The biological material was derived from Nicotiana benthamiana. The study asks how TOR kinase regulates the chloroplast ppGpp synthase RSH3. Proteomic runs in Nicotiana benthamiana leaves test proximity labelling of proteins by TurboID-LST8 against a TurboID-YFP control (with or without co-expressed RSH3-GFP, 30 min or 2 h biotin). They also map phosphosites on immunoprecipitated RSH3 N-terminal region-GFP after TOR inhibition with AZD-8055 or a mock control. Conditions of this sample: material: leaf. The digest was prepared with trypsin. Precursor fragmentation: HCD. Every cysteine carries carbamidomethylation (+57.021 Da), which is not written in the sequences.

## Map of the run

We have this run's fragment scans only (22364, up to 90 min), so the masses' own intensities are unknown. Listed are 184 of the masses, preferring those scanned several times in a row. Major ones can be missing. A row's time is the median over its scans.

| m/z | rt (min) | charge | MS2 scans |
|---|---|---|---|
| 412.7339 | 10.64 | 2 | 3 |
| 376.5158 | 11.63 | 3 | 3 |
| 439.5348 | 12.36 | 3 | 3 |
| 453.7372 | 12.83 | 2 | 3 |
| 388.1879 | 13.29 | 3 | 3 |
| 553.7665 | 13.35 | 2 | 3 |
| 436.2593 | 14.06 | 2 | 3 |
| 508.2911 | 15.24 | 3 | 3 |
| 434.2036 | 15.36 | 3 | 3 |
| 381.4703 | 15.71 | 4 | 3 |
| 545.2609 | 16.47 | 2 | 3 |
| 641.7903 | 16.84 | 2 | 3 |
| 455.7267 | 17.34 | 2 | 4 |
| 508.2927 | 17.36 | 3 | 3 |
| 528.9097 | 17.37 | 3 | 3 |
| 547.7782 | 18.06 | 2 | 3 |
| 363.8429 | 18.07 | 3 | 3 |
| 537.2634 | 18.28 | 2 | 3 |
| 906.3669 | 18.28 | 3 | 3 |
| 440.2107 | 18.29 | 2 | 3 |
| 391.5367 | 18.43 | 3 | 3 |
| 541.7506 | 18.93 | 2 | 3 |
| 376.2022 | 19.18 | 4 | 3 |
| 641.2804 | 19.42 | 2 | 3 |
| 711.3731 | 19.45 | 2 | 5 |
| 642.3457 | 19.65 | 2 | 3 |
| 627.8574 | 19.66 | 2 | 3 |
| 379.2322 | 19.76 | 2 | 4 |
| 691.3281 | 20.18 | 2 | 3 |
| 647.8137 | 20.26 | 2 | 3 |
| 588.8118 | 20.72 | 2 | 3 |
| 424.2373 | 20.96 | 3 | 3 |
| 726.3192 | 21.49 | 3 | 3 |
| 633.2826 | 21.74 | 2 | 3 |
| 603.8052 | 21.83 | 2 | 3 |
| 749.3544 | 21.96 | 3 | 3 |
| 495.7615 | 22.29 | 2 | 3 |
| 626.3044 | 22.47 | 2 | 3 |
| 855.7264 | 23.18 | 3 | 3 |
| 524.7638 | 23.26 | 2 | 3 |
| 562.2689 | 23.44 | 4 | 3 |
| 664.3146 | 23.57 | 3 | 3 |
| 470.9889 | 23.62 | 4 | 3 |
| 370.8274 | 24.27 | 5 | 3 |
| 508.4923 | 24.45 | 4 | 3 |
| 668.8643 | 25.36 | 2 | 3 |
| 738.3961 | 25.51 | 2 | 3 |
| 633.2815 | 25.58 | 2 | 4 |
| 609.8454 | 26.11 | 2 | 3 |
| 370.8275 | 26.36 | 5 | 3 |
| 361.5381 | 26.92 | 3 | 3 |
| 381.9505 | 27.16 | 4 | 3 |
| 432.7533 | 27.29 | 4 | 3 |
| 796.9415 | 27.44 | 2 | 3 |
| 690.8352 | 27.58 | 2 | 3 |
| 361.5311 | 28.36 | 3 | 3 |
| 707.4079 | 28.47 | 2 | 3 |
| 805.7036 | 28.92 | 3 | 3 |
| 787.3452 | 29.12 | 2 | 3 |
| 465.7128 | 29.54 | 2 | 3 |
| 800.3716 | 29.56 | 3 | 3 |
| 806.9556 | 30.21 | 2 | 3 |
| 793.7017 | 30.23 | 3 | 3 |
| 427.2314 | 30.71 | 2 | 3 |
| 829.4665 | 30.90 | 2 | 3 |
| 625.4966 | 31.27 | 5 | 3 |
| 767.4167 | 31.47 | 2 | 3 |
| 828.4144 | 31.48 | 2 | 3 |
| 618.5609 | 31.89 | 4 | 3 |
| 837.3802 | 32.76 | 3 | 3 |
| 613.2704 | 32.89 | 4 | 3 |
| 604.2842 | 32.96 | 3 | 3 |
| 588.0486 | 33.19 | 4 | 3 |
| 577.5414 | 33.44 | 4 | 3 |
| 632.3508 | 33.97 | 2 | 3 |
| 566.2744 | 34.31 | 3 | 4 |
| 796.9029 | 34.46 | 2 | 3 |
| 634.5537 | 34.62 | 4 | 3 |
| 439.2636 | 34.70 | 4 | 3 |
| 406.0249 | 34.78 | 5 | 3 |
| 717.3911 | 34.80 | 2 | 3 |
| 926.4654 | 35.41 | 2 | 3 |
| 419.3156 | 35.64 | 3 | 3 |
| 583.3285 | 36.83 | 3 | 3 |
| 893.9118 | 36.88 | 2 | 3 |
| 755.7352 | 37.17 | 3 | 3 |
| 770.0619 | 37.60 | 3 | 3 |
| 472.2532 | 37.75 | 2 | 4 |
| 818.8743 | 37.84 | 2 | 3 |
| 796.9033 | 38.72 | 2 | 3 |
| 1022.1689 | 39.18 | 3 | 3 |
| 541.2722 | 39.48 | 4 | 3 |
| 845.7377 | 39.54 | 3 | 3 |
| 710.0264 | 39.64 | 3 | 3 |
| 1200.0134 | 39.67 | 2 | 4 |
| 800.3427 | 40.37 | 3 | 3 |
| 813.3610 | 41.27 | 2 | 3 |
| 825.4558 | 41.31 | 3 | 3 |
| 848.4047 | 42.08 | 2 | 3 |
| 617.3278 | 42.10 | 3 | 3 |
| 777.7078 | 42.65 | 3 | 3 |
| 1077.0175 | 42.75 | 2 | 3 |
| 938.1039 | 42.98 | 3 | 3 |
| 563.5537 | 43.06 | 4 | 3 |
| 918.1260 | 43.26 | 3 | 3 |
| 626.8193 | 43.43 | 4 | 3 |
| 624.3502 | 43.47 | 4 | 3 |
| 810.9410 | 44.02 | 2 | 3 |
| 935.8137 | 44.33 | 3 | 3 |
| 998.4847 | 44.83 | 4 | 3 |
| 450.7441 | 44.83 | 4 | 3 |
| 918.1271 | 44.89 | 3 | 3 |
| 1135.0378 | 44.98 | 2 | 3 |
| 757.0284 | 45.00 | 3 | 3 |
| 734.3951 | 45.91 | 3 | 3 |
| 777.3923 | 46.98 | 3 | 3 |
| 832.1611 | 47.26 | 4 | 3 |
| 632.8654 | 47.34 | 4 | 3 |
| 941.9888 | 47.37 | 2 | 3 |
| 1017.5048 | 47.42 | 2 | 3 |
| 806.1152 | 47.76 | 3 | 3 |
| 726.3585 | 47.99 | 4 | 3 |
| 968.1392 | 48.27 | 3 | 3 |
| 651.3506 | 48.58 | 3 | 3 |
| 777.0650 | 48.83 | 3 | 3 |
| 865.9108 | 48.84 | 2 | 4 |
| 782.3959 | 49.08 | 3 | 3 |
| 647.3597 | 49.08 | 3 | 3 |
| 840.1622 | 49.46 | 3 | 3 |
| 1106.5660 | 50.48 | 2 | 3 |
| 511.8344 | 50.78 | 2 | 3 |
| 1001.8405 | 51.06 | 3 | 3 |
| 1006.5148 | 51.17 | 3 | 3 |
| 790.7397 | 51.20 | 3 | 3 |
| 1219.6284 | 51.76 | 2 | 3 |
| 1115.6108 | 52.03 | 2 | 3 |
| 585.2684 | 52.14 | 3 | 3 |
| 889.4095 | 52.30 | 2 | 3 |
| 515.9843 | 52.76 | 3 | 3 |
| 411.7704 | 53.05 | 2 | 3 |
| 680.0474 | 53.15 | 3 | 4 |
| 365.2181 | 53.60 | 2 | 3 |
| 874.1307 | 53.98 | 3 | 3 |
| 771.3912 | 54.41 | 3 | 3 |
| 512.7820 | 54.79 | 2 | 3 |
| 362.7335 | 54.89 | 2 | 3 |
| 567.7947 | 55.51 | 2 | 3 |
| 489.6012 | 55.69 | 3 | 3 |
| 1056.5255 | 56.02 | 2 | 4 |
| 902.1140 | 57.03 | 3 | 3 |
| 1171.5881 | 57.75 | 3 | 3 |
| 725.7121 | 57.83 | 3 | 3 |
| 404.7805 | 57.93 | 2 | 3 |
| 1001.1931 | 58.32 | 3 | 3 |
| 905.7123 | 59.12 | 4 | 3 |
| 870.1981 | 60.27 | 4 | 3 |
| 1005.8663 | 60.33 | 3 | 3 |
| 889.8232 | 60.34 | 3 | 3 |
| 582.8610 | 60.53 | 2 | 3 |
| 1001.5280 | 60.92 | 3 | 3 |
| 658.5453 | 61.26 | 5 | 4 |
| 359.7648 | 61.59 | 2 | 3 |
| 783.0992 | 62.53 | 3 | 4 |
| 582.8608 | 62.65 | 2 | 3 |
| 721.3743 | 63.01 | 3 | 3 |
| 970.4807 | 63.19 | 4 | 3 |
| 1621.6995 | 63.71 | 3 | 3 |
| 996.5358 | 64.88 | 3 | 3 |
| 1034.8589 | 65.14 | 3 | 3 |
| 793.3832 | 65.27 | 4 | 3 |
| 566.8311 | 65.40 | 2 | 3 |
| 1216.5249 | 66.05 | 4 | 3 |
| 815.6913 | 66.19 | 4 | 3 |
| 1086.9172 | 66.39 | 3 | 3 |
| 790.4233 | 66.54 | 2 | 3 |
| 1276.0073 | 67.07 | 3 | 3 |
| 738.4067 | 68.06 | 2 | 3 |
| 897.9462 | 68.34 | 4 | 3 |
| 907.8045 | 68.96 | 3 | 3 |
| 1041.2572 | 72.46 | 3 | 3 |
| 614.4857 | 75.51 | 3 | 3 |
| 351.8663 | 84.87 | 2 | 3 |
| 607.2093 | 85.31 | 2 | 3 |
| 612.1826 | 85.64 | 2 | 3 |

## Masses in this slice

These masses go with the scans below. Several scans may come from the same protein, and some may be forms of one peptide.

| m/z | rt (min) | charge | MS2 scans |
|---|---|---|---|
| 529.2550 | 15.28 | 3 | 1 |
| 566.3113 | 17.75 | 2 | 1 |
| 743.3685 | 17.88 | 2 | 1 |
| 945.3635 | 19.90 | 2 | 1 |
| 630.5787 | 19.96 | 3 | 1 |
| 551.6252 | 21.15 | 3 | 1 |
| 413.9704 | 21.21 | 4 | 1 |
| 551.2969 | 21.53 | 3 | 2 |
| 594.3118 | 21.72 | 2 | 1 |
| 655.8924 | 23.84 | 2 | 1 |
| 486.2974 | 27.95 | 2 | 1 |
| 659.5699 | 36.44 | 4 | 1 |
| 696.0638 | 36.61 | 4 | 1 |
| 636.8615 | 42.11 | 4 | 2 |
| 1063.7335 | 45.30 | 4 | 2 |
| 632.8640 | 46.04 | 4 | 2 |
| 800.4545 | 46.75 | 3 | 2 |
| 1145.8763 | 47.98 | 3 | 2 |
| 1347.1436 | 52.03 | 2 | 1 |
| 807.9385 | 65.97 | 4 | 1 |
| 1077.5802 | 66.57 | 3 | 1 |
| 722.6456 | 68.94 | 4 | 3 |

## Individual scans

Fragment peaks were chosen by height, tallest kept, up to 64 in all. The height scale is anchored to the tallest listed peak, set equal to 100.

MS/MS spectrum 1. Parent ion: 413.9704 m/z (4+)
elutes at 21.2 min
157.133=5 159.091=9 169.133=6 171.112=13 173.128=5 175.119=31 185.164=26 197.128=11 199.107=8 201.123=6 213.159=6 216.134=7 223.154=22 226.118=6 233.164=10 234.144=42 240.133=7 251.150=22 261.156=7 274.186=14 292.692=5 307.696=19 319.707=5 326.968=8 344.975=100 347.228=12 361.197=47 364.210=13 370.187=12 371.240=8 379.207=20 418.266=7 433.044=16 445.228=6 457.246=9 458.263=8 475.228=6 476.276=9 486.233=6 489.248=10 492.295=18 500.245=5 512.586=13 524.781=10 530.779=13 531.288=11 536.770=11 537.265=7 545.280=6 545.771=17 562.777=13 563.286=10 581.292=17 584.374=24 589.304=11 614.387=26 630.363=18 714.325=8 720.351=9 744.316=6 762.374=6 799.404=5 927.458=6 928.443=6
Assigned peaks: 234.144 is y(2) +SK, 347.228 is y(3) +L, 476.276 is y(4) +E, 720.351 is y(6) +DE, 545.771 is y(9)^2+ +VRN[Deamidated], 581.292 is y(10)^2+ +A, 251.150 is b(2) +HI, 379.207 is b(3) +Q, 492.295 is b(4) +L, 524.781 is b(9)^2+, 589.304 is b(10)^2+ +E, 216.134 is y(2)-H2O, 458.263 is y(4)-H2O, 536.770 is y(9)-H2O^2+, 537.265 is y(9)-NH3^2+, 361.197 is b(3)-H2O, 223.154 is a(2), 486.233 is int. VRN[Deamidated]D
Match: HIQLAVRN[Deamidated]DEELSK
Confidence: 0.95
Other candidates: none in contention

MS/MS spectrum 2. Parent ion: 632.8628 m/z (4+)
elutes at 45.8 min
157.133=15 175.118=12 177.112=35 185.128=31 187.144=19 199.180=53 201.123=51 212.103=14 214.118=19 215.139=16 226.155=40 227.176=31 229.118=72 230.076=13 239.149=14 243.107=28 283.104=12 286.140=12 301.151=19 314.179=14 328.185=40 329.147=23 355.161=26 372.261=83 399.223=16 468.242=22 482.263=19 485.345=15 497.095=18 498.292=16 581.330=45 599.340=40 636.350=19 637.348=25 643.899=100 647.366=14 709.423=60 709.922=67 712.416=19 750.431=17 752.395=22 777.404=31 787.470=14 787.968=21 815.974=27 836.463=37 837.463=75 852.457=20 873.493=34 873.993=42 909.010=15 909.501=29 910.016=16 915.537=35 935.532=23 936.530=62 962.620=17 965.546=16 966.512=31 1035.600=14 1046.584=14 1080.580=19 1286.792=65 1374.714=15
Assigned peaks: 372.261 is y(3) +PKK, 485.345 is y(4) +L, 962.620 is y(8), 1286.792 is y(11) +PNI, 643.899 is y(11)^2+, 709.423 is y(12)^2+ +M, 787.470 is y(14)^2+ +GV, 815.974 is y(15)^2+ +G, 873.493 is y(16)^2+ +N[Deamidated], 909.010 is y(17)^2+ +A, 965.546 is y(18)^2+ +I, 227.176 is b(2) +LL, 399.223 is b(4) +GD, 498.292 is b(5) +V, 599.340 is b(6) +T, 712.416 is b(7) +I, 581.330 is b(6)-H2O, 199.180 is a(2), 214.118 is int. GGV, 230.076 is int. N[Deamidated]GG, 286.140 is int. LGD, 329.147 is int. N[Deamidated]GGV, 709.922 is y(12)^2+ M+1, 787.968 is y(14)^2+ M+1, 873.993 is y(16)^2+ M+1
Match: LLGDVTIAN[Deamidated]GGVMPNIHNLLLPKK
Confidence: 0.98
Other candidates: none in contention

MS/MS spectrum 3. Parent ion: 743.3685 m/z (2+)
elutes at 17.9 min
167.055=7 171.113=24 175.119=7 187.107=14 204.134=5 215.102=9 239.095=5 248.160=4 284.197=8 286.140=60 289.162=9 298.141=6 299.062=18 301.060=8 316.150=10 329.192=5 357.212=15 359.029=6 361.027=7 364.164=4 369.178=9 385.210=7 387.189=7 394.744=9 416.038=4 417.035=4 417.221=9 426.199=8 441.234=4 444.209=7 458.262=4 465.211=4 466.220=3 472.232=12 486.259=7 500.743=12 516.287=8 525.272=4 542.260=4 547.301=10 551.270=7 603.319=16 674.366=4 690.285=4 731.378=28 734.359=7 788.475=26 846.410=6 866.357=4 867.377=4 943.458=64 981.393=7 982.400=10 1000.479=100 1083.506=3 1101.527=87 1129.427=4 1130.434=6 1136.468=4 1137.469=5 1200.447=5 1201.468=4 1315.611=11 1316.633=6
Assigned peaks: none made
Match: none found

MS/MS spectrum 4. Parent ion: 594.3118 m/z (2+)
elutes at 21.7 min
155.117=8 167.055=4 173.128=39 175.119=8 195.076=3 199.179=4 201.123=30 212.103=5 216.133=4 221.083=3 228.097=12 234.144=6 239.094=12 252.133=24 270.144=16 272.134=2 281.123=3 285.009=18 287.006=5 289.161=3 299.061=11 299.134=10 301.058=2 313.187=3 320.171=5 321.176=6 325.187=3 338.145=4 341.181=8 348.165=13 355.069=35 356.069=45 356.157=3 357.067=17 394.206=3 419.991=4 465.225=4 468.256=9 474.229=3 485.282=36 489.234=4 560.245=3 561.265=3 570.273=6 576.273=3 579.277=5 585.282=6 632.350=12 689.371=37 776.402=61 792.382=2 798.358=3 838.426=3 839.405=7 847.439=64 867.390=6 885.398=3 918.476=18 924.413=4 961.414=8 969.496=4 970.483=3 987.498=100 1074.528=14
Assigned peaks: none made
Match: not identified

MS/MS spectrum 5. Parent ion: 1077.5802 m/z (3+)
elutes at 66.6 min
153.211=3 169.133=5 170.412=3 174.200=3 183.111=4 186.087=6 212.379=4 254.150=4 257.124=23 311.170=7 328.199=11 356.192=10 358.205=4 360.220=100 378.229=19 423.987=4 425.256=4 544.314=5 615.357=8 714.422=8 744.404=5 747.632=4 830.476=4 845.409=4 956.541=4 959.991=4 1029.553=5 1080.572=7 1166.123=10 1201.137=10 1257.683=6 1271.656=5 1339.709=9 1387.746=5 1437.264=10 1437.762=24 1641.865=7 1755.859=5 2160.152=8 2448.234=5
Assigned peaks: 845.409 is y(8), 1029.553 is y(10) +LA, 1271.656 is y(12) +LE, 1641.865 is y(16), 2160.152 is y(20), 1080.572 is y(20)^2+, 1201.137 is y(23)^2+ +AAV, 1257.683 is y(24)^2+ +L, 1437.264 is y(27)^2+ +PVY, 356.192 is b(5), 328.199 is a(5), 1437.762 is y(27)^2+ M+1
Match: VGAGAPVYLAAVLEYLAAEVLELAGNAARDNK isolated at M+2
Confidence: 0.90
Other candidates: none in contention

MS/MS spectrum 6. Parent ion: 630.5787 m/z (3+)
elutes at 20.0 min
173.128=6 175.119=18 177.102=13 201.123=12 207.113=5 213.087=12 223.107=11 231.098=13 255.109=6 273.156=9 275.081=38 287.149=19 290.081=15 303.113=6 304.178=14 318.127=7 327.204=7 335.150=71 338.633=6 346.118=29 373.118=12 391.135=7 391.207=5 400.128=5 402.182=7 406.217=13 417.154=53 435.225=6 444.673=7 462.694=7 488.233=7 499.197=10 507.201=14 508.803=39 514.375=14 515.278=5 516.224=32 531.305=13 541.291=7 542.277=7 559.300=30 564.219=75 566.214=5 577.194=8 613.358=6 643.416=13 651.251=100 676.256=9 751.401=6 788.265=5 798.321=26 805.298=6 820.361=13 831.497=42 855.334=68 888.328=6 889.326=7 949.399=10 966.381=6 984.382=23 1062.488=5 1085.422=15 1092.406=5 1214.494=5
Assigned peaks: 175.119 is y(1) +R, 335.150 is y(2) +C, 507.201 is y(4) +GD, 564.219 is y(5) +G, 651.251 is y(6) +S, 798.321 is y(7) +F, 855.334 is y(8) +G, 984.382 is y(9) +E, 1085.422 is y(10) +T, 275.081 is b(2) +NC, 346.118 is b(3) +A, 417.154 is b(4) +A, 516.224 is b(5) +V, 676.256 is b(6) +C, 805.298 is b(7) +E, 1092.406 is b(10) +TEG, 966.381 is y(9)-H2O, 400.128 is b(4)-NH3, 499.197 is b(5)-NH3, 788.265 is b(7)-NH3, 889.326 is b(8)-NH3, 318.127 is a(3), 213.087 is int. ET-H2O, 231.098 is int. ET, 290.081 is int. CE, 303.113 is int. CAA, 402.182 is int. CAAV
Match: NCAAVCETEGFSGGDCR
Confidence: 0.99
Other candidates: none in contention

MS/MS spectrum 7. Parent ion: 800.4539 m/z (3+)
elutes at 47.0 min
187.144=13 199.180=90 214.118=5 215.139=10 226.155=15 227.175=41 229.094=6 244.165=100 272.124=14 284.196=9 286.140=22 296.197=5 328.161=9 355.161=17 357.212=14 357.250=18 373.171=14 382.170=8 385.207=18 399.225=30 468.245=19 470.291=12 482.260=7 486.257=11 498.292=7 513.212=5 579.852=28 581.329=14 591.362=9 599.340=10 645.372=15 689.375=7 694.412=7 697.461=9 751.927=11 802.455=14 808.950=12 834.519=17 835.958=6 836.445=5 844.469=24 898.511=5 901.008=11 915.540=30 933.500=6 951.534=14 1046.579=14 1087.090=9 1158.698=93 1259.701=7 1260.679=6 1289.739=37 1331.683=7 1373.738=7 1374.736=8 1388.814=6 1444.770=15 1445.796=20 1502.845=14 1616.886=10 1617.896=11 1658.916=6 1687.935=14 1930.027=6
Compared with scan 2, the neutral mass is about 129.08 Da lighter. Shared peaks include scan 2's b(2), b(4), b(5) and b(6). Shifted by that mass, divided by the ion's charge: scan 2's y(16)^2+ to 808.950 (y(15)^2+ here), y(17)^2+ to 844.469 (y(16)^2+ here), y(18)^2+ to 901.008 (y(17)^2+ here).
Assigned peaks: 244.165 is y(2) +PK, 357.250 is y(3) +L, 697.461 is y(6) +NLL, 834.519 is y(7) +H, 1158.698 is y(10) +PNI, 579.852 is y(10)^2+, 1289.739 is y(11) +M, 645.372 is y(11)^2+, 1388.814 is y(12) +V, 1502.845 is y(14) +GG, 751.927 is y(14)^2+, 1616.886 is y(15) +N, 808.950 is y(15)^2+, 1687.935 is y(16) +A, 844.469 is y(16)^2+, 901.008 is y(17)^2+ +I, 951.534 is y(18)^2+ +T, 1087.090 is y(21)^2+ +GDV, 227.175 is b(2) +LL, 284.196 is b(3) +G, 399.225 is b(4) +D, 498.292 is b(5) +V, 599.340 is b(6) +T, 1930.027 is b(19), 226.155 is y(2)-H2O, 835.958 is y(16)-NH3^2+, 581.329 is b(6)-H2O, 694.412 is b(7)-H2O, 199.180 is a(2), 187.144 is int. TI-CO, 214.118 is int. GGV, 215.139 is int. TI, 229.094 is int. NGG, 272.124 is int. GDV, 286.140 is int. LGD, 328.161 is int. NGGV, 373.171 is int. GDVT, 385.207 is int. LGDV, 689.375 is int. PNIHNL, 1617.896 is y(15) M+1
Match: LLGDVTIANGGVMPNIHNLLLPK
Confidence: 0.99
Other candidates: none in contention

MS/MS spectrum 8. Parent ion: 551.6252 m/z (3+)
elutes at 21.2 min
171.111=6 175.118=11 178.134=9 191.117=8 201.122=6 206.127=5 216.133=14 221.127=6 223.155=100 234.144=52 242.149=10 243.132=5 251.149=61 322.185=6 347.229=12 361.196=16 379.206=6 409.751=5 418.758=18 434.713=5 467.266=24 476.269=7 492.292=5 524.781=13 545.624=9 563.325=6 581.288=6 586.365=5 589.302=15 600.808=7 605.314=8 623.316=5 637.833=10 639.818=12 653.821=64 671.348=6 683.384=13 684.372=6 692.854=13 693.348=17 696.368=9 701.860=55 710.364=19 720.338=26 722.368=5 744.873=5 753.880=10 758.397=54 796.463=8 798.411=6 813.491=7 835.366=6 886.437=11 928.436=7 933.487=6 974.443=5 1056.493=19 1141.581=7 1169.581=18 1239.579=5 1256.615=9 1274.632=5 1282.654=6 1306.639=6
The same neutral mass as scan 1, in a different charge state and at about the same time. Recurring here: scan 1's b(4), b(9)^2+, b(10)^2+, y(2), y(3), y(4), y(6) and y(10)^2+.
Assigned peaks: 234.144 is y(2) +SK, 347.229 is y(3) +L, 476.269 is y(4) +E, 605.314 is y(5) +E, 720.338 is y(6) +D, 835.366 is y(7) +N[Deamidated], 581.288 is y(10)^2+ +AVR, 637.833 is y(11)^2+ +L, 701.860 is y(12)^2+ +Q, 758.397 is y(13)^2+ +I, 251.149 is b(2) +HI, 379.206 is b(3) +Q, 492.292 is b(4) +L, 563.325 is b(5) +A, 409.751 is b(7)^2+ +VR, 467.266 is b(8)^2+ +N[Deamidated], 524.781 is b(9)^2+ +D, 589.302 is b(10)^2+ +E, 1306.639 is b(11) +E, 653.821 is b(11)^2+, 710.364 is b(12)^2+ +L, 753.880 is b(13)^2+ +S, 216.133 is y(2)-H2O, 974.443 is y(8)-NH3, 692.854 is y(12)-H2O^2+, 693.348 is y(12)-NH3^2+, 361.196 is b(3)-H2O, 744.873 is b(13)-H2O^2+, 223.155 is a(2), 545.624 is prec-H2O^3+, 171.111 is int. AV, 201.122 is int. LS, 242.149 is int. IQ, 243.132 is int. EL
Match: HIQLAVRN[Deamidated]DEELSK
Confidence: 0.99
Other candidates: none in contention

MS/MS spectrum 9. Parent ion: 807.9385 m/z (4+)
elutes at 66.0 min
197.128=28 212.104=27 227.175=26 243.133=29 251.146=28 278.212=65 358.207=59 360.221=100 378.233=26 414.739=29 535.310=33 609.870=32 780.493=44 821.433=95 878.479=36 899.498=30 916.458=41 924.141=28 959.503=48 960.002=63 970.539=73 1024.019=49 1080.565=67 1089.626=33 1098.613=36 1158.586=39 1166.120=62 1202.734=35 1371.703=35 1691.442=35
Assigned peaks: 916.458 is y(9), 1158.586 is y(11) +EL, 821.433 is y(16)^2+, 959.503 is y(18)^2+ +YL, 1024.019 is y(19)^2+ +E, 1080.565 is y(20)^2+ +L, 899.498 is b(10), 970.539 is b(11) +A, 960.002 is y(18)^2+ M+1
Match: VGAGAPVYLAAVLEYLAAEVLELAGNAARDNK
Confidence: 0.90
Other candidates: none in contention

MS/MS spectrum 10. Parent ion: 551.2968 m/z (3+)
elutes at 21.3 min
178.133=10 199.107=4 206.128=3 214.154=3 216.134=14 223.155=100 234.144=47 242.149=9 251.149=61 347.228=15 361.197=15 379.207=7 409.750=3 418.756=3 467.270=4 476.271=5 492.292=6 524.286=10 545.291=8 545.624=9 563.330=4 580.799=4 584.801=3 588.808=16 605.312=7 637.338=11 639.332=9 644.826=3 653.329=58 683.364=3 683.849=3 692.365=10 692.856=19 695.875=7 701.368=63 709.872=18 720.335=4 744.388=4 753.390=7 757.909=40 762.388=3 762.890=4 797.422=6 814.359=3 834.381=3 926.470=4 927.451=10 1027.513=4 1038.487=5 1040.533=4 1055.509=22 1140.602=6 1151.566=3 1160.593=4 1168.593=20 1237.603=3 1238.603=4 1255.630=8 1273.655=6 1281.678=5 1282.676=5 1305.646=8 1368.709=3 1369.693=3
Relative to scan 1, this peptide measures about 0.98 Da lighter. Shared peaks include scan 1's b(2), b(3), b(4), y(2), y(3), y(4) and y(6). Shifted by that mass, divided by the ion's charge: that scan's b(9)^2+ to 524.286, b(10)^2+ to 588.808, y(10)^2+ to 580.799.
Assigned peaks: 234.144 is y(2) +SK, 347.228 is y(3) +L, 476.271 is y(4) +E, 605.312 is y(5) +E, 720.335 is y(6) +D, 834.381 is y(7) +N, 1160.593 is y(10) +AVR, 580.799 is y(10)^2+, 637.338 is y(11)^2+ +L, 701.368 is y(12)^2+ +Q, 757.909 is y(13)^2+ +I, 251.149 is b(2) +HI, 379.207 is b(3) +Q, 492.292 is b(4) +L, 563.330 is b(5) +A, 409.750 is b(7)^2+ +VR, 524.286 is b(9)^2+ +ND, 588.808 is b(10)^2+ +E, 1305.646 is b(11) +E, 653.329 is b(11)^2+, 709.872 is b(12)^2+ +L, 753.390 is b(13)^2+ +S, 216.134 is y(2)-H2O, 692.365 is y(12)-H2O^2+, 692.856 is y(12)-NH3^2+, 361.197 is b(3)-H2O, 744.388 is b(13)-H2O^2+, 223.155 is a(2), 545.624 is prec-NH3^3+, 214.154 is int. IQ-CO, 242.149 is int. IQ
Match: HIQLAVRNDEELSK
Confidence: 0.99
Other candidates: none in contention

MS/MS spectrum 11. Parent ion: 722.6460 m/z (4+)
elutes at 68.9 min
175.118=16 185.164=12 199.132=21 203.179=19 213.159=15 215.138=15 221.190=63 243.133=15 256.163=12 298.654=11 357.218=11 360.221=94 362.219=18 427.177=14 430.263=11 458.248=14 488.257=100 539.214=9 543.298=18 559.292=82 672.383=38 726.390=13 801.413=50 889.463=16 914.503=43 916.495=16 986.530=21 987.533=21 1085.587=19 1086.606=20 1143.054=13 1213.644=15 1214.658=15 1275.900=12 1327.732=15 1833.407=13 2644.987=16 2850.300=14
Assigned peaks: 175.118 is y(1) +R, 488.257 is y(5), 559.292 is y(6) +A, 672.383 is y(7) +L, 801.413 is y(8) +E, 914.503 is y(9) +L, 1213.644 is y(12) +AEV, 986.530 is b(11), 1085.587 is b(12) +V, 1327.732 is b(14) +LE, 185.164 is int. VL-CO, 213.159 is int. VL, 215.138 is int. LE-CO, 243.133 is int. LE, 256.163 is int. LAA, 987.533 is b(11) M+1
Match: VGSGAPVYLAAVLEYLAAEVLELAGNAAR
Confidence: 0.60
Other candidates: VGAGAPVYLSAVLEYLAAEVLELAGNAAR - 0.25
Different peptides fit this precursor.

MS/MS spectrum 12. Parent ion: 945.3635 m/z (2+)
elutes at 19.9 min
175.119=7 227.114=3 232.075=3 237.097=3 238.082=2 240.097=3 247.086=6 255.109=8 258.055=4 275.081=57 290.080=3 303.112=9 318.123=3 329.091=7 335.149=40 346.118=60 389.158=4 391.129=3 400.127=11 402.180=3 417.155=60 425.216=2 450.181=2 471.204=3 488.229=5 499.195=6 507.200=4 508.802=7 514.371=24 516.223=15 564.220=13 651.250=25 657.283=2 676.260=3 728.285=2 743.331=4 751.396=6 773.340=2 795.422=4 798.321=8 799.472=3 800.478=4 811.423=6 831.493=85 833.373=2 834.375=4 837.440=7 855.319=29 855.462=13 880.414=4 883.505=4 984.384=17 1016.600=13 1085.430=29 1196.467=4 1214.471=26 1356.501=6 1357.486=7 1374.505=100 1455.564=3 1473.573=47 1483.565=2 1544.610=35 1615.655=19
Same neutral mass as scan 6, in a different charge state and at about the same time. Shared peaks include that scan's y(1), y(2), y(4), y(5), y(6), y(7), y(9) and y(10).
Assigned peaks: 175.119 is y(1) +R, 335.149 is y(2) +C, 450.181 is y(3) +D, 507.200 is y(4) +G, 564.220 is y(5) +G, 651.250 is y(6) +S, 798.321 is y(7) +F, 984.384 is y(9) +EG, 1085.430 is y(10) +T, 1214.471 is y(11) +E, 1374.505 is y(12) +C, 1473.573 is y(13) +V, 1544.610 is y(14) +A, 1615.655 is y(15) +A, 275.081 is b(2) +NC, 346.118 is b(3) +A, 417.155 is b(4) +A, 516.223 is b(5) +V, 676.260 is b(6) +C, 1196.467 is y(11)-H2O, 1356.501 is y(12)-H2O, 1357.486 is y(12)-NH3, 1455.564 is y(13)-H2O, 728.285 is y(13)-H2O^2+, 258.055 is b(2)-NH3, 329.091 is b(3)-NH3, 400.127 is b(4)-NH3, 499.195 is b(5)-NH3, 247.086 is a(2), 318.123 is a(3), 389.158 is a(4), 488.229 is a(5), 232.075 is int. CA, 290.080 is int. CE, 303.112 is int. CAA, 391.129 is int. CET, 402.180 is int. CAAV
Match: NCAAVCETEGFSGGDCR
Confidence: 0.99
Other candidates: none in contention

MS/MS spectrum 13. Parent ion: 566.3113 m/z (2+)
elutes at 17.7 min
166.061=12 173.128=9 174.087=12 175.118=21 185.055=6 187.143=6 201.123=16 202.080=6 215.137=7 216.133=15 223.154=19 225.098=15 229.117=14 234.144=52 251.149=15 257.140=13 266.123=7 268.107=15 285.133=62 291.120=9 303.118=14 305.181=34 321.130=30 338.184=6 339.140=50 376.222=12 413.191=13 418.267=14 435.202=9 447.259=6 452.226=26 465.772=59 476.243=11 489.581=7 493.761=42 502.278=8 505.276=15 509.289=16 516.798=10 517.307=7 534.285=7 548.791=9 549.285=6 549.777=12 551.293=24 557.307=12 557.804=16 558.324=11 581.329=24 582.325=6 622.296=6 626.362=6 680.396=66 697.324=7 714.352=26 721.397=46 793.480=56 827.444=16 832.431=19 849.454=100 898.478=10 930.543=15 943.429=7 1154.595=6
Assigned peaks: 234.144 is y(2) +SK, 305.181 is y(3) +A, 418.267 is y(4) +L, 581.329 is y(5) +Y, 680.396 is y(6) +V, 793.480 is y(7) +I, 930.543 is y(8) +H, 465.772 is y(8)^2+, 509.289 is y(9)^2+ +S, 202.080 is b(2) +NS, 339.140 is b(3) +H, 452.226 is b(4) +I, 551.293 is b(5) +V, 714.352 is b(6) +Y, 827.444 is b(7) +L, 898.478 is b(8) +A, 216.133 is y(2)-H2O, 185.055 is b(2)-NH3, 321.130 is b(3)-H2O, 435.202 is b(4)-NH3, 697.324 is b(6)-NH3, 174.087 is a(2), 557.307 is prec-H2O^2+, 557.804 is prec-NH3^2+, 223.154 is int. HI-CO, 225.098 is int. SH, 251.149 is int. HI, 338.184 is int. SHI, 376.222 is int. IVY, 447.259 is int. VYLA
Match: NSHIVYLASK
Confidence: 0.99
Other candidates: none in contention

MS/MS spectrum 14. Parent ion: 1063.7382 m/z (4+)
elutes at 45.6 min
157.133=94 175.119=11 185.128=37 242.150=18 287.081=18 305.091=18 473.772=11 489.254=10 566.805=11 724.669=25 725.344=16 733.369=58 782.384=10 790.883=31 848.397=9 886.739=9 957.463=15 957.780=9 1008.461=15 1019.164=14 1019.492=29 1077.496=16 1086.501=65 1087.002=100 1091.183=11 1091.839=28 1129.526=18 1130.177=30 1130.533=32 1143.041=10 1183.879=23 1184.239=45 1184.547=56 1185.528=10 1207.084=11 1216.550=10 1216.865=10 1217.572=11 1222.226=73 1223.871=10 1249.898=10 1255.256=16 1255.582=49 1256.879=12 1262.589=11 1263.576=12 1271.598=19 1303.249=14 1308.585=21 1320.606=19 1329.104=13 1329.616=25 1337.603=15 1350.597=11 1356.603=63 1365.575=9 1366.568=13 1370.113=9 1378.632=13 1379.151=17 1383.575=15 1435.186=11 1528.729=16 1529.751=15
Assigned peaks: none made
Match: no peptide assigned

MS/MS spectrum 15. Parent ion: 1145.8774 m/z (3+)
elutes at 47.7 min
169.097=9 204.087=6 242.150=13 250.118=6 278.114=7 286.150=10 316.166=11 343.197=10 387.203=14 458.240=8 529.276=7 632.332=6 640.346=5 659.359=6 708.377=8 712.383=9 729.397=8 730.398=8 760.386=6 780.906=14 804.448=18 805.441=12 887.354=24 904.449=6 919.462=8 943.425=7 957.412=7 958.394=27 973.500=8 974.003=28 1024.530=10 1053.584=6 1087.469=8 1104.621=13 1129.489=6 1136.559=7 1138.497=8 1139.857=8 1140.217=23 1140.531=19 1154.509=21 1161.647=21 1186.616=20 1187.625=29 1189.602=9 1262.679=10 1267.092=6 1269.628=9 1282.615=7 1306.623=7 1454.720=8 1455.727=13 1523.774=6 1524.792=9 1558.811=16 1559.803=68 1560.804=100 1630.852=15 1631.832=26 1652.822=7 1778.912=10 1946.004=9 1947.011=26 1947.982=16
Assigned peaks: 708.377 is y(6), 1104.621 is y(10), 1161.647 is y(11) +G, 1262.679 is y(12) +T, 1523.774 is y(14) +FN, 1652.822 is y(15) +E, 286.150 is b(2) +[Acetyl]-SR, 887.354 is b(7), 958.394 is b(8) +A, 1154.509 is b(10) +PV, 1282.615 is b(11) +K, 1087.469 is b(18)^2+, 1129.489 is b(19)-NH3^2+, 1139.857 is prec-H2O^3+, 1140.217 is prec-NH3^3+
Match: [Acetyl]-SRPMEEDAPVKNEEEEFNTGPLSVLMMSVK
Confidence: 0.90
Other candidates: none in contention

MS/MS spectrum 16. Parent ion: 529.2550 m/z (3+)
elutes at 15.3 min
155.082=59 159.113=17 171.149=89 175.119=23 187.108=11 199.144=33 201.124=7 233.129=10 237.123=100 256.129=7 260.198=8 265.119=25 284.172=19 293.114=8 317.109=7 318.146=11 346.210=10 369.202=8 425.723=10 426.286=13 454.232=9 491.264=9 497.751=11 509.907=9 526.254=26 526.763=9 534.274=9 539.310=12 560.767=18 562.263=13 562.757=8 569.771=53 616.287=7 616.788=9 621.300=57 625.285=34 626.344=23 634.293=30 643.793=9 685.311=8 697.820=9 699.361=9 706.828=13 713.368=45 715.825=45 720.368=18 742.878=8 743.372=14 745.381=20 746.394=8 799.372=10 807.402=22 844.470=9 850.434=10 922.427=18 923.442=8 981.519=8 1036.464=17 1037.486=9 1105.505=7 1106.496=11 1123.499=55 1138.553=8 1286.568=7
Assigned peaks: 284.172 is y(2) +HK, 534.274 is y(4) +SY, 621.300 is y(5) +S, 720.368 is y(6) +V, 807.402 is y(7) +S, 922.427 is y(8) +D, 1036.464 is y(9) +N, 1123.499 is y(10) +S, 562.263 is y(10)^2+, 1286.568 is y(11) +Y, 643.793 is y(11)^2+, 199.144 is b(2) +VV, 1105.505 is y(10)-H2O, 685.311 is y(12)-H2O^2+, 171.149 is a(2), 317.109 is int. SND
Match: VVTYSNDSVSSYHK
Confidence: 0.99
Other candidates: none in contention

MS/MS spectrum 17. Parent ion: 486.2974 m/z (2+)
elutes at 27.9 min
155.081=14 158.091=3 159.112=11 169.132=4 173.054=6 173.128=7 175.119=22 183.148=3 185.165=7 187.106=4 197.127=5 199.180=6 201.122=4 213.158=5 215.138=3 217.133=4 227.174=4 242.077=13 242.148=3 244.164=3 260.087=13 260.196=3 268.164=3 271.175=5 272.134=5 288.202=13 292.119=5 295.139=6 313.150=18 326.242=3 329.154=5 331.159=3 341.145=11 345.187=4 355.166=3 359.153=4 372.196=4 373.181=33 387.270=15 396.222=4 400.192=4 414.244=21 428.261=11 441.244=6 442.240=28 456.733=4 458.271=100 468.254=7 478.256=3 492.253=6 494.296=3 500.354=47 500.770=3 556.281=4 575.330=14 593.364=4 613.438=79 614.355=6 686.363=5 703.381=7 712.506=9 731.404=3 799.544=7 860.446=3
Assigned peaks: 175.119 is y(1) +R, 288.202 is y(2) +L, 387.270 is y(3) +V, 500.354 is y(4) +I, 613.438 is y(5) +I, 712.506 is y(6) +V, 799.544 is y(7) +S, 173.054 is b(2) +GD, 260.087 is b(3) +S, 359.153 is b(4) +V, 158.091 is y(1)-NH3, 271.175 is y(2)-NH3, 242.077 is b(3)-H2O, 341.145 is b(4)-H2O, 331.159 is a(4), 326.242 is int. VII
Match: GDSVIIVLR
Confidence: 0.99
Other candidates: none in contention

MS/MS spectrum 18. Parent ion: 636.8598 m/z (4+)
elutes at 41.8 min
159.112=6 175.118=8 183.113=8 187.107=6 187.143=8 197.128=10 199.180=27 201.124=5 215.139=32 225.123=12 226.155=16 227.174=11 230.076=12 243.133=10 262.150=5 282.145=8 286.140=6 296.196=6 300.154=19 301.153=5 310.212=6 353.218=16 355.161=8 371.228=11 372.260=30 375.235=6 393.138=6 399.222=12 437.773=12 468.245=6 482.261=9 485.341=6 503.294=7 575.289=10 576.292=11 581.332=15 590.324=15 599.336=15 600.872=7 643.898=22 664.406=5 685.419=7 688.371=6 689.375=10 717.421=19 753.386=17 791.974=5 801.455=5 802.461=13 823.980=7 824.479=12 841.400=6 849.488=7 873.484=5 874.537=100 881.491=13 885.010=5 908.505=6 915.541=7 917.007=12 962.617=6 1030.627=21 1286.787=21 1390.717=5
Against scan 2, this peptide measures about 15.99 Da heavier. The peaks in common include scan 2's b(2), b(4), b(6), y(3), y(4), y(8), y(11) and y(11)^2+. Moved by the same mass, divided by the ion's charge: scan 2's y(12)^2+ to 717.421, y(15)^2+ to 823.980, y(16)^2+ to 881.491, y(17)^2+ to 917.007.
Assigned peaks: 372.260 is y(3) +PKK, 485.341 is y(4) +L, 962.617 is y(8), 1286.787 is y(11) +PNI, 643.898 is y(11)^2+, 717.421 is y(12)^2+ +M[Oxidation], 823.980 is y(15)^2+ +GGV, 881.491 is y(16)^2+ +N[Deamidated], 917.007 is y(17)^2+ +A, 227.174 is b(2) +LL, 399.222 is b(4) +GD, 599.336 is b(6) +VT, 685.419 is y(12)-CH4SO^2+, 791.974 is y(15)-CH4SO^2+, 849.488 is y(16)-CH4SO^2+, 885.010 is y(17)-CH4SO^2+, 908.505 is y(17)-NH3^2+, 581.332 is b(6)-H2O, 199.180 is a(2), 371.228 is a(4), 230.076 is int. N[Deamidated]GG, 286.140 is int. LGD, 300.154 is int. IAN[Deamidated], 576.292 is int. PNIHN, 689.375 is int. PNIHNL, 824.479 is y(15)^2+ M+1
Match: LLGDVTIAN[Deamidated]GGVM[Oxidation]PNIHNLLLPKK
Confidence: 0.90
Other candidates: none in contention

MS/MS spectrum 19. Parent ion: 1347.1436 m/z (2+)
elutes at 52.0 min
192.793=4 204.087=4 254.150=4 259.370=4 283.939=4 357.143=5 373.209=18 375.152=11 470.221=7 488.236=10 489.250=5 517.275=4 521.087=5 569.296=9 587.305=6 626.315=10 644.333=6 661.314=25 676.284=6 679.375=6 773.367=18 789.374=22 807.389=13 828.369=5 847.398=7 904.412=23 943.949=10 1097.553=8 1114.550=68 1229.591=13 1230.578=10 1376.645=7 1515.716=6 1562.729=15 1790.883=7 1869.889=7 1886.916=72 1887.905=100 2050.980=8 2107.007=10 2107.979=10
Assigned peaks: 661.314 is y(7), 847.398 is y(8) +W, 904.412 is y(9) +G, 1114.550 is y(11) +PL, 1229.591 is y(12) +D, 1376.645 is y(13) +F, 1562.729 is y(14) +W, 1886.916 is y(18), 943.949 is y(18)^2+, 2107.007 is y(20) +GY, 373.209 is b(4), 488.236 is b(5) +D, 587.305 is b(6) +V, 644.333 is b(7) +G, 807.389 is b(8) +Y, 773.367 is y(14)-NH3^2+, 1869.889 is y(18)-NH3, 254.150 is b(3)-H2O, 470.221 is b(5)-H2O, 569.296 is b(6)-H2O, 626.315 is b(7)-H2O, 789.374 is b(8)-H2O, 375.152 is int. TGTD, 1887.905 is y(18) M+1
Match: LTGTDVGYPGGLWFDPLGWGSGSPEK
Confidence: 0.90
Other candidates: none in contention

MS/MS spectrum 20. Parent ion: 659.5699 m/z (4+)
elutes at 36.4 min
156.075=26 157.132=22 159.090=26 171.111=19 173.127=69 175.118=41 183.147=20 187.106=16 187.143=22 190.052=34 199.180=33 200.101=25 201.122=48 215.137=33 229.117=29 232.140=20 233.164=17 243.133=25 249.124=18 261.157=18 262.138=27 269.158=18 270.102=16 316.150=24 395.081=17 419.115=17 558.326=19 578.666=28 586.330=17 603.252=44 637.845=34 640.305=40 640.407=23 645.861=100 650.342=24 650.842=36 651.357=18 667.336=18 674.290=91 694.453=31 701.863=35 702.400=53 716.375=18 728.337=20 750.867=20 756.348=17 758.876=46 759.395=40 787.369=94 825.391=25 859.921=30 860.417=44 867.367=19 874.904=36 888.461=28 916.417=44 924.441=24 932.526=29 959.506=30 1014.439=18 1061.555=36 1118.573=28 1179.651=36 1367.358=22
Assigned peaks: 262.138 is y(2) +DK, 701.863 is y(13)^2+, 758.876 is y(14)^2+ +N, 859.921 is y(16)^2+ +AM, 924.441 is y(17)^2+ +E, 603.252 is b(5), 674.290 is b(6) +A, 787.369 is b(7) +I, 916.417 is b(8) +E, 316.150 is int. TVD, 860.417 is y(16)^2+ M+1
Match: RAMEDAIEAMNGVDLDGRDITVDK isolated at M+1
Confidence: 0.90
Other candidates: none in contention

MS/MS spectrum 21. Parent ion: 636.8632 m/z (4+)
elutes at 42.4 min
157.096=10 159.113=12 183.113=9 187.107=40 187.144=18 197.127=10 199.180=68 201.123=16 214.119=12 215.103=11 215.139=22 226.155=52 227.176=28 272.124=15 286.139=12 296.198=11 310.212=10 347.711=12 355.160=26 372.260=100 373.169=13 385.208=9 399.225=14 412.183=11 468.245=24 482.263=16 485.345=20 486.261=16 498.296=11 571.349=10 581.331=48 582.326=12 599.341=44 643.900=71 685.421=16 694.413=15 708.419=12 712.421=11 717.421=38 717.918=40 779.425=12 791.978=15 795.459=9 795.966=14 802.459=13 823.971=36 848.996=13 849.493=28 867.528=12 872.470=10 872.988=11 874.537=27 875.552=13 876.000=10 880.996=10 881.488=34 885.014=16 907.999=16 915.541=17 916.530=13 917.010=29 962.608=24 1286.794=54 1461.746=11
The same precursor as scan 18. Shared peaks include scan 18's y(4), y(8), y(11), y(11)^2+, y(12)^2+, y(15)^2+, y(16)^2+ and y(17)^2+.
Assigned peaks: 372.260 is y(3) +PKK, 485.345 is y(4) +L, 962.608 is y(8), 1286.794 is y(11) +PNI, 643.900 is y(11)^2+, 717.421 is y(12)^2+ +M[Oxidation], 795.459 is y(14)^2+ +GV, 823.971 is y(15)^2+ +G, 881.488 is y(16)^2+ +N[Deamidated], 917.010 is y(17)^2+ +A, 227.176 is b(2) +LL, 399.225 is b(4) +GD, 498.296 is b(5) +V, 599.341 is b(6) +T, 712.421 is b(7) +I, 685.421 is y(12)-CH4SO^2+, 791.978 is y(15)-CH4SO^2+, 849.493 is y(16)-CH4SO^2+, 872.988 is y(16)-NH3^2+, 581.331 is b(6)-H2O, 694.413 is b(7)-H2O, 199.180 is a(2), 571.349 is a(6), 157.096 is int. GV, 183.113 is int. VT-H2O, 187.107 is int. DV-CO, 187.144 is int. TI-CO, 197.127 is int. TI-H2O, 201.123 is int. VT, 214.119 is int. GGV, 215.103 is int. DV, 215.139 is int. TI, 226.155 is int. PK, 272.124 is int. GDV, 286.139 is int. LGD, 373.169 is int. GDVT, 385.208 is int. LGDV, 717.918 is y(12)^2+ M+1, 795.966 is y(14)^2+ M+1
Match: LLGDVTIAN[Deamidated]GGVM[Oxidation]PNIHNLLLPKK
Confidence: 0.90
Other candidates: LLGDVTIANGGVM[Oxidation]PNIHNLLLPKK isolated at M+1 - 0.05
Either deamidation, or the instrument picked a heavier isotope.

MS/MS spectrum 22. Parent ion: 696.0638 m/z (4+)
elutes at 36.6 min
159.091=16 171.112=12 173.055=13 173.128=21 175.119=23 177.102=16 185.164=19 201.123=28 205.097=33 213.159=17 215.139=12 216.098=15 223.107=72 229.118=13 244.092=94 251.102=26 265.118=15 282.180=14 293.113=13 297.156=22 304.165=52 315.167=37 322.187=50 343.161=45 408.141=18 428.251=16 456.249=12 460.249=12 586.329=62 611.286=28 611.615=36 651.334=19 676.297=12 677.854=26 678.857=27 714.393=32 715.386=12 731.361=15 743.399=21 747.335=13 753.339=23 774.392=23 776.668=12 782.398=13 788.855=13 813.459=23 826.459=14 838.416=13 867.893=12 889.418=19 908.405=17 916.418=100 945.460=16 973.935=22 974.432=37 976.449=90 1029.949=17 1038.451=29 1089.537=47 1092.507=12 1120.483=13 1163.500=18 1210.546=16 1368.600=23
Assigned peaks: 175.119 is y(1) +R, 322.187 is y(2) +F, 1210.546 is y(10), 1368.600 is y(12) +SA, 753.339 is y(13)^2+ +H, 788.855 is y(14)^2+ +A, 867.893 is y(16)^2+ +SA, 916.418 is y(17)^2+ +P, 611.286 is y(17)^3+, 973.935 is y(18)^2+ +D, 1038.451 is y(19)^2+ +E, 1163.500 is y(21)^2+ +SY, 173.055 is b(2) +GD, 244.092 is b(3) +A, 343.161 is b(4) +V, 456.249 is b(5) +L, 676.297 is y(12)-NH3^2+, 1029.949 is y(19)-NH3^2+, 216.098 is a(3), 315.167 is a(4), 428.251 is a(5), 408.141 is int. YED, 611.615 is y(17)^3+ M+1, 974.432 is y(18)^2+ M+1
Match: GDAVLSYEDPSAAHSAGGFFNNHDFR
Confidence: 0.99
Other candidates: none in contention

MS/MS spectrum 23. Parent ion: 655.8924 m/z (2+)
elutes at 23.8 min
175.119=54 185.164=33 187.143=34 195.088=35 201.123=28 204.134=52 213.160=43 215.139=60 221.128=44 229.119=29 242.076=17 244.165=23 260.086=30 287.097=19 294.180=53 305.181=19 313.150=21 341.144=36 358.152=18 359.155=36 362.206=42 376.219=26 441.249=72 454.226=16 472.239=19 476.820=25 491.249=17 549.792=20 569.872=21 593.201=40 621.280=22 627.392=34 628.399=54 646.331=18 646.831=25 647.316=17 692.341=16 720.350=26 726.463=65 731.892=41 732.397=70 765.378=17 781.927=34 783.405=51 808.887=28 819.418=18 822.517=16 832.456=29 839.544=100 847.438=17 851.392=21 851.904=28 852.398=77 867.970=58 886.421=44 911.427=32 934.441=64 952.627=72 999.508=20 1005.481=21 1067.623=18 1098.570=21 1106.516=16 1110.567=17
Against scan 17, this peptide measures about 339.19 Da heavier. The peaks in common include scan 17's b(3) and b(4). Shifted by that mass: that scan's y(2) to 627.392 (y(5) here), y(3) to 726.463 (y(6) here), y(4) to 839.544 (y(7) here), y(5) to 952.627 (y(8) here).
Assigned peaks: 244.165 is y(2) +PK, 627.392 is y(5) +LRN, 726.463 is y(6) +V, 839.544 is y(7) +I, 952.627 is y(8) +I, 476.820 is y(8)^2+, 569.872 is y(10)^2+ +SV, 260.086 is b(3) +GDS, 359.155 is b(4) +V, 472.239 is b(5) +I, 1067.623 is b(10), 822.517 is y(7)-NH3, 242.076 is b(3)-H2O, 341.144 is b(4)-H2O, 454.226 is b(5)-H2O
Match: GDSVIIVLRNPK
Confidence: 0.99
Other candidates: none in contention

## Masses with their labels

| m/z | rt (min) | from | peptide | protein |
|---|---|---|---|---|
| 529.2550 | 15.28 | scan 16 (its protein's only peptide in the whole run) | VVTYSNDSVSSYHK | sHsp (rests on one peptide) |
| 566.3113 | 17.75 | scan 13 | NSHIVYLASK | Protein EXORDIUM-like 2 (A0A1U7V7E4) |
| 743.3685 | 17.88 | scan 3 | unknown | - |
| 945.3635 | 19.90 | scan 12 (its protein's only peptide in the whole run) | NCAAVCETEGFSGGDCR | Defensin-like protein 2 (A0A172WC23) (rests on one peptide) |
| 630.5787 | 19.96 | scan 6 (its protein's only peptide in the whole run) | NCAAVCETEGFSGGDCR | Defensin-like protein 2 (A0A172WC23) (rests on one peptide) |
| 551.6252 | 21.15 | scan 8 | HIQLAVRN[Deamidated]DEELSK | Histone H2A (A0A1U7YHX2) |
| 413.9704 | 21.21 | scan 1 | HIQLAVRN[Deamidated]DEELSK | Histone H2A (A0A1U7YHX2) |
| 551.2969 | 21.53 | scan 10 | HIQLAVRNDEELSK | Histone H2A (A0A1U7YHX2) |
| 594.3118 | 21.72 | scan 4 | unknown | - |
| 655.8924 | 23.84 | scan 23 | GDSVIIVLRNPK | Small nuclear ribonucleoprotein Sm D2 (A0A1U7YIG9) |
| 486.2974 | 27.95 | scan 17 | GDSVIIVLR | Small nuclear ribonucleoprotein Sm D2 (A0A1U7YIG9) |
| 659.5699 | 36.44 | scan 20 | RAMEDAIEAMNGVDLDGRDITVDK isolated at M+1 | Glycine-rich RNA-binding protein-like (Q42412) |
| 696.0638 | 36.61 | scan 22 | GDAVLSYEDPSAAHSAGGFFNNHDFR | Transcription initiation factor TFIID subunit 15b (A0A1U7XGT1) |
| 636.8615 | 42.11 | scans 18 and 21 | LLGDVTIAN[Deamidated]GGVM[Oxidation]PNIHNLLLPKK | Histone H2A (A0A1U7YHX2) |
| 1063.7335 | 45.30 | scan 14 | unknown | - |
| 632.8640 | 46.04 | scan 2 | LLGDVTIAN[Deamidated]GGVMPNIHNLLLPKK | Histone H2A (A0A1U7YHX2) |
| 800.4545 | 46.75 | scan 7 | LLGDVTIANGGVMPNIHNLLLPK | Histone H2A (A0A1U7YHX2) |
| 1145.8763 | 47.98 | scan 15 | [Acetyl]-SRPMEEDAPVKNEEEEFNTGPLSVLMMSVK | Small nuclear ribonucleoprotein Sm D2 (A0A1U7YIG9) |
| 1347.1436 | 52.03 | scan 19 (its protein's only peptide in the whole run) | LTGTDVGYPGGLWFDPLGWGSGSPEK | Chlorophyll a-b binding protein, chloroplastic (A0A1U7W986) (rests on one peptide) |
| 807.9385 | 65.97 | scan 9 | VGAGAPVYLAAVLEYLAAEVLELAGNAARDNK | Histone H2A (A0A1U7YHX2) |
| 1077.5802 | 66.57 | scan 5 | VGAGAPVYLAAVLEYLAAEVLELAGNAARDNK isolated at M+2 | Histone H2A (A0A1U7YHX2) |
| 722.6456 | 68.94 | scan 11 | VGSGAPVYLAAVLEYLAAEVLELAGNAAR (uncertain) | Histone H2A (A0A1U7VWI1), if the peptide is right |

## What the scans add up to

- Scans 1, 2, 5, 7, 8, 9, 10, 18 and 21: 4 peptides of Histone H2A (LOC104249036, A0A1U7YHX2, Nicotiana sylvestris). These scans cover residues 45-76 and 84-121 of its 133 residues.
- Scans 15, 17 and 23: 3 peptides of Small nuclear ribonucleoprotein Sm D2 (LOC104247417, A0A1U7YIG9, Nicotiana sylvestris). These scans cover residues 2-31 and 97-108 of its 108 residues.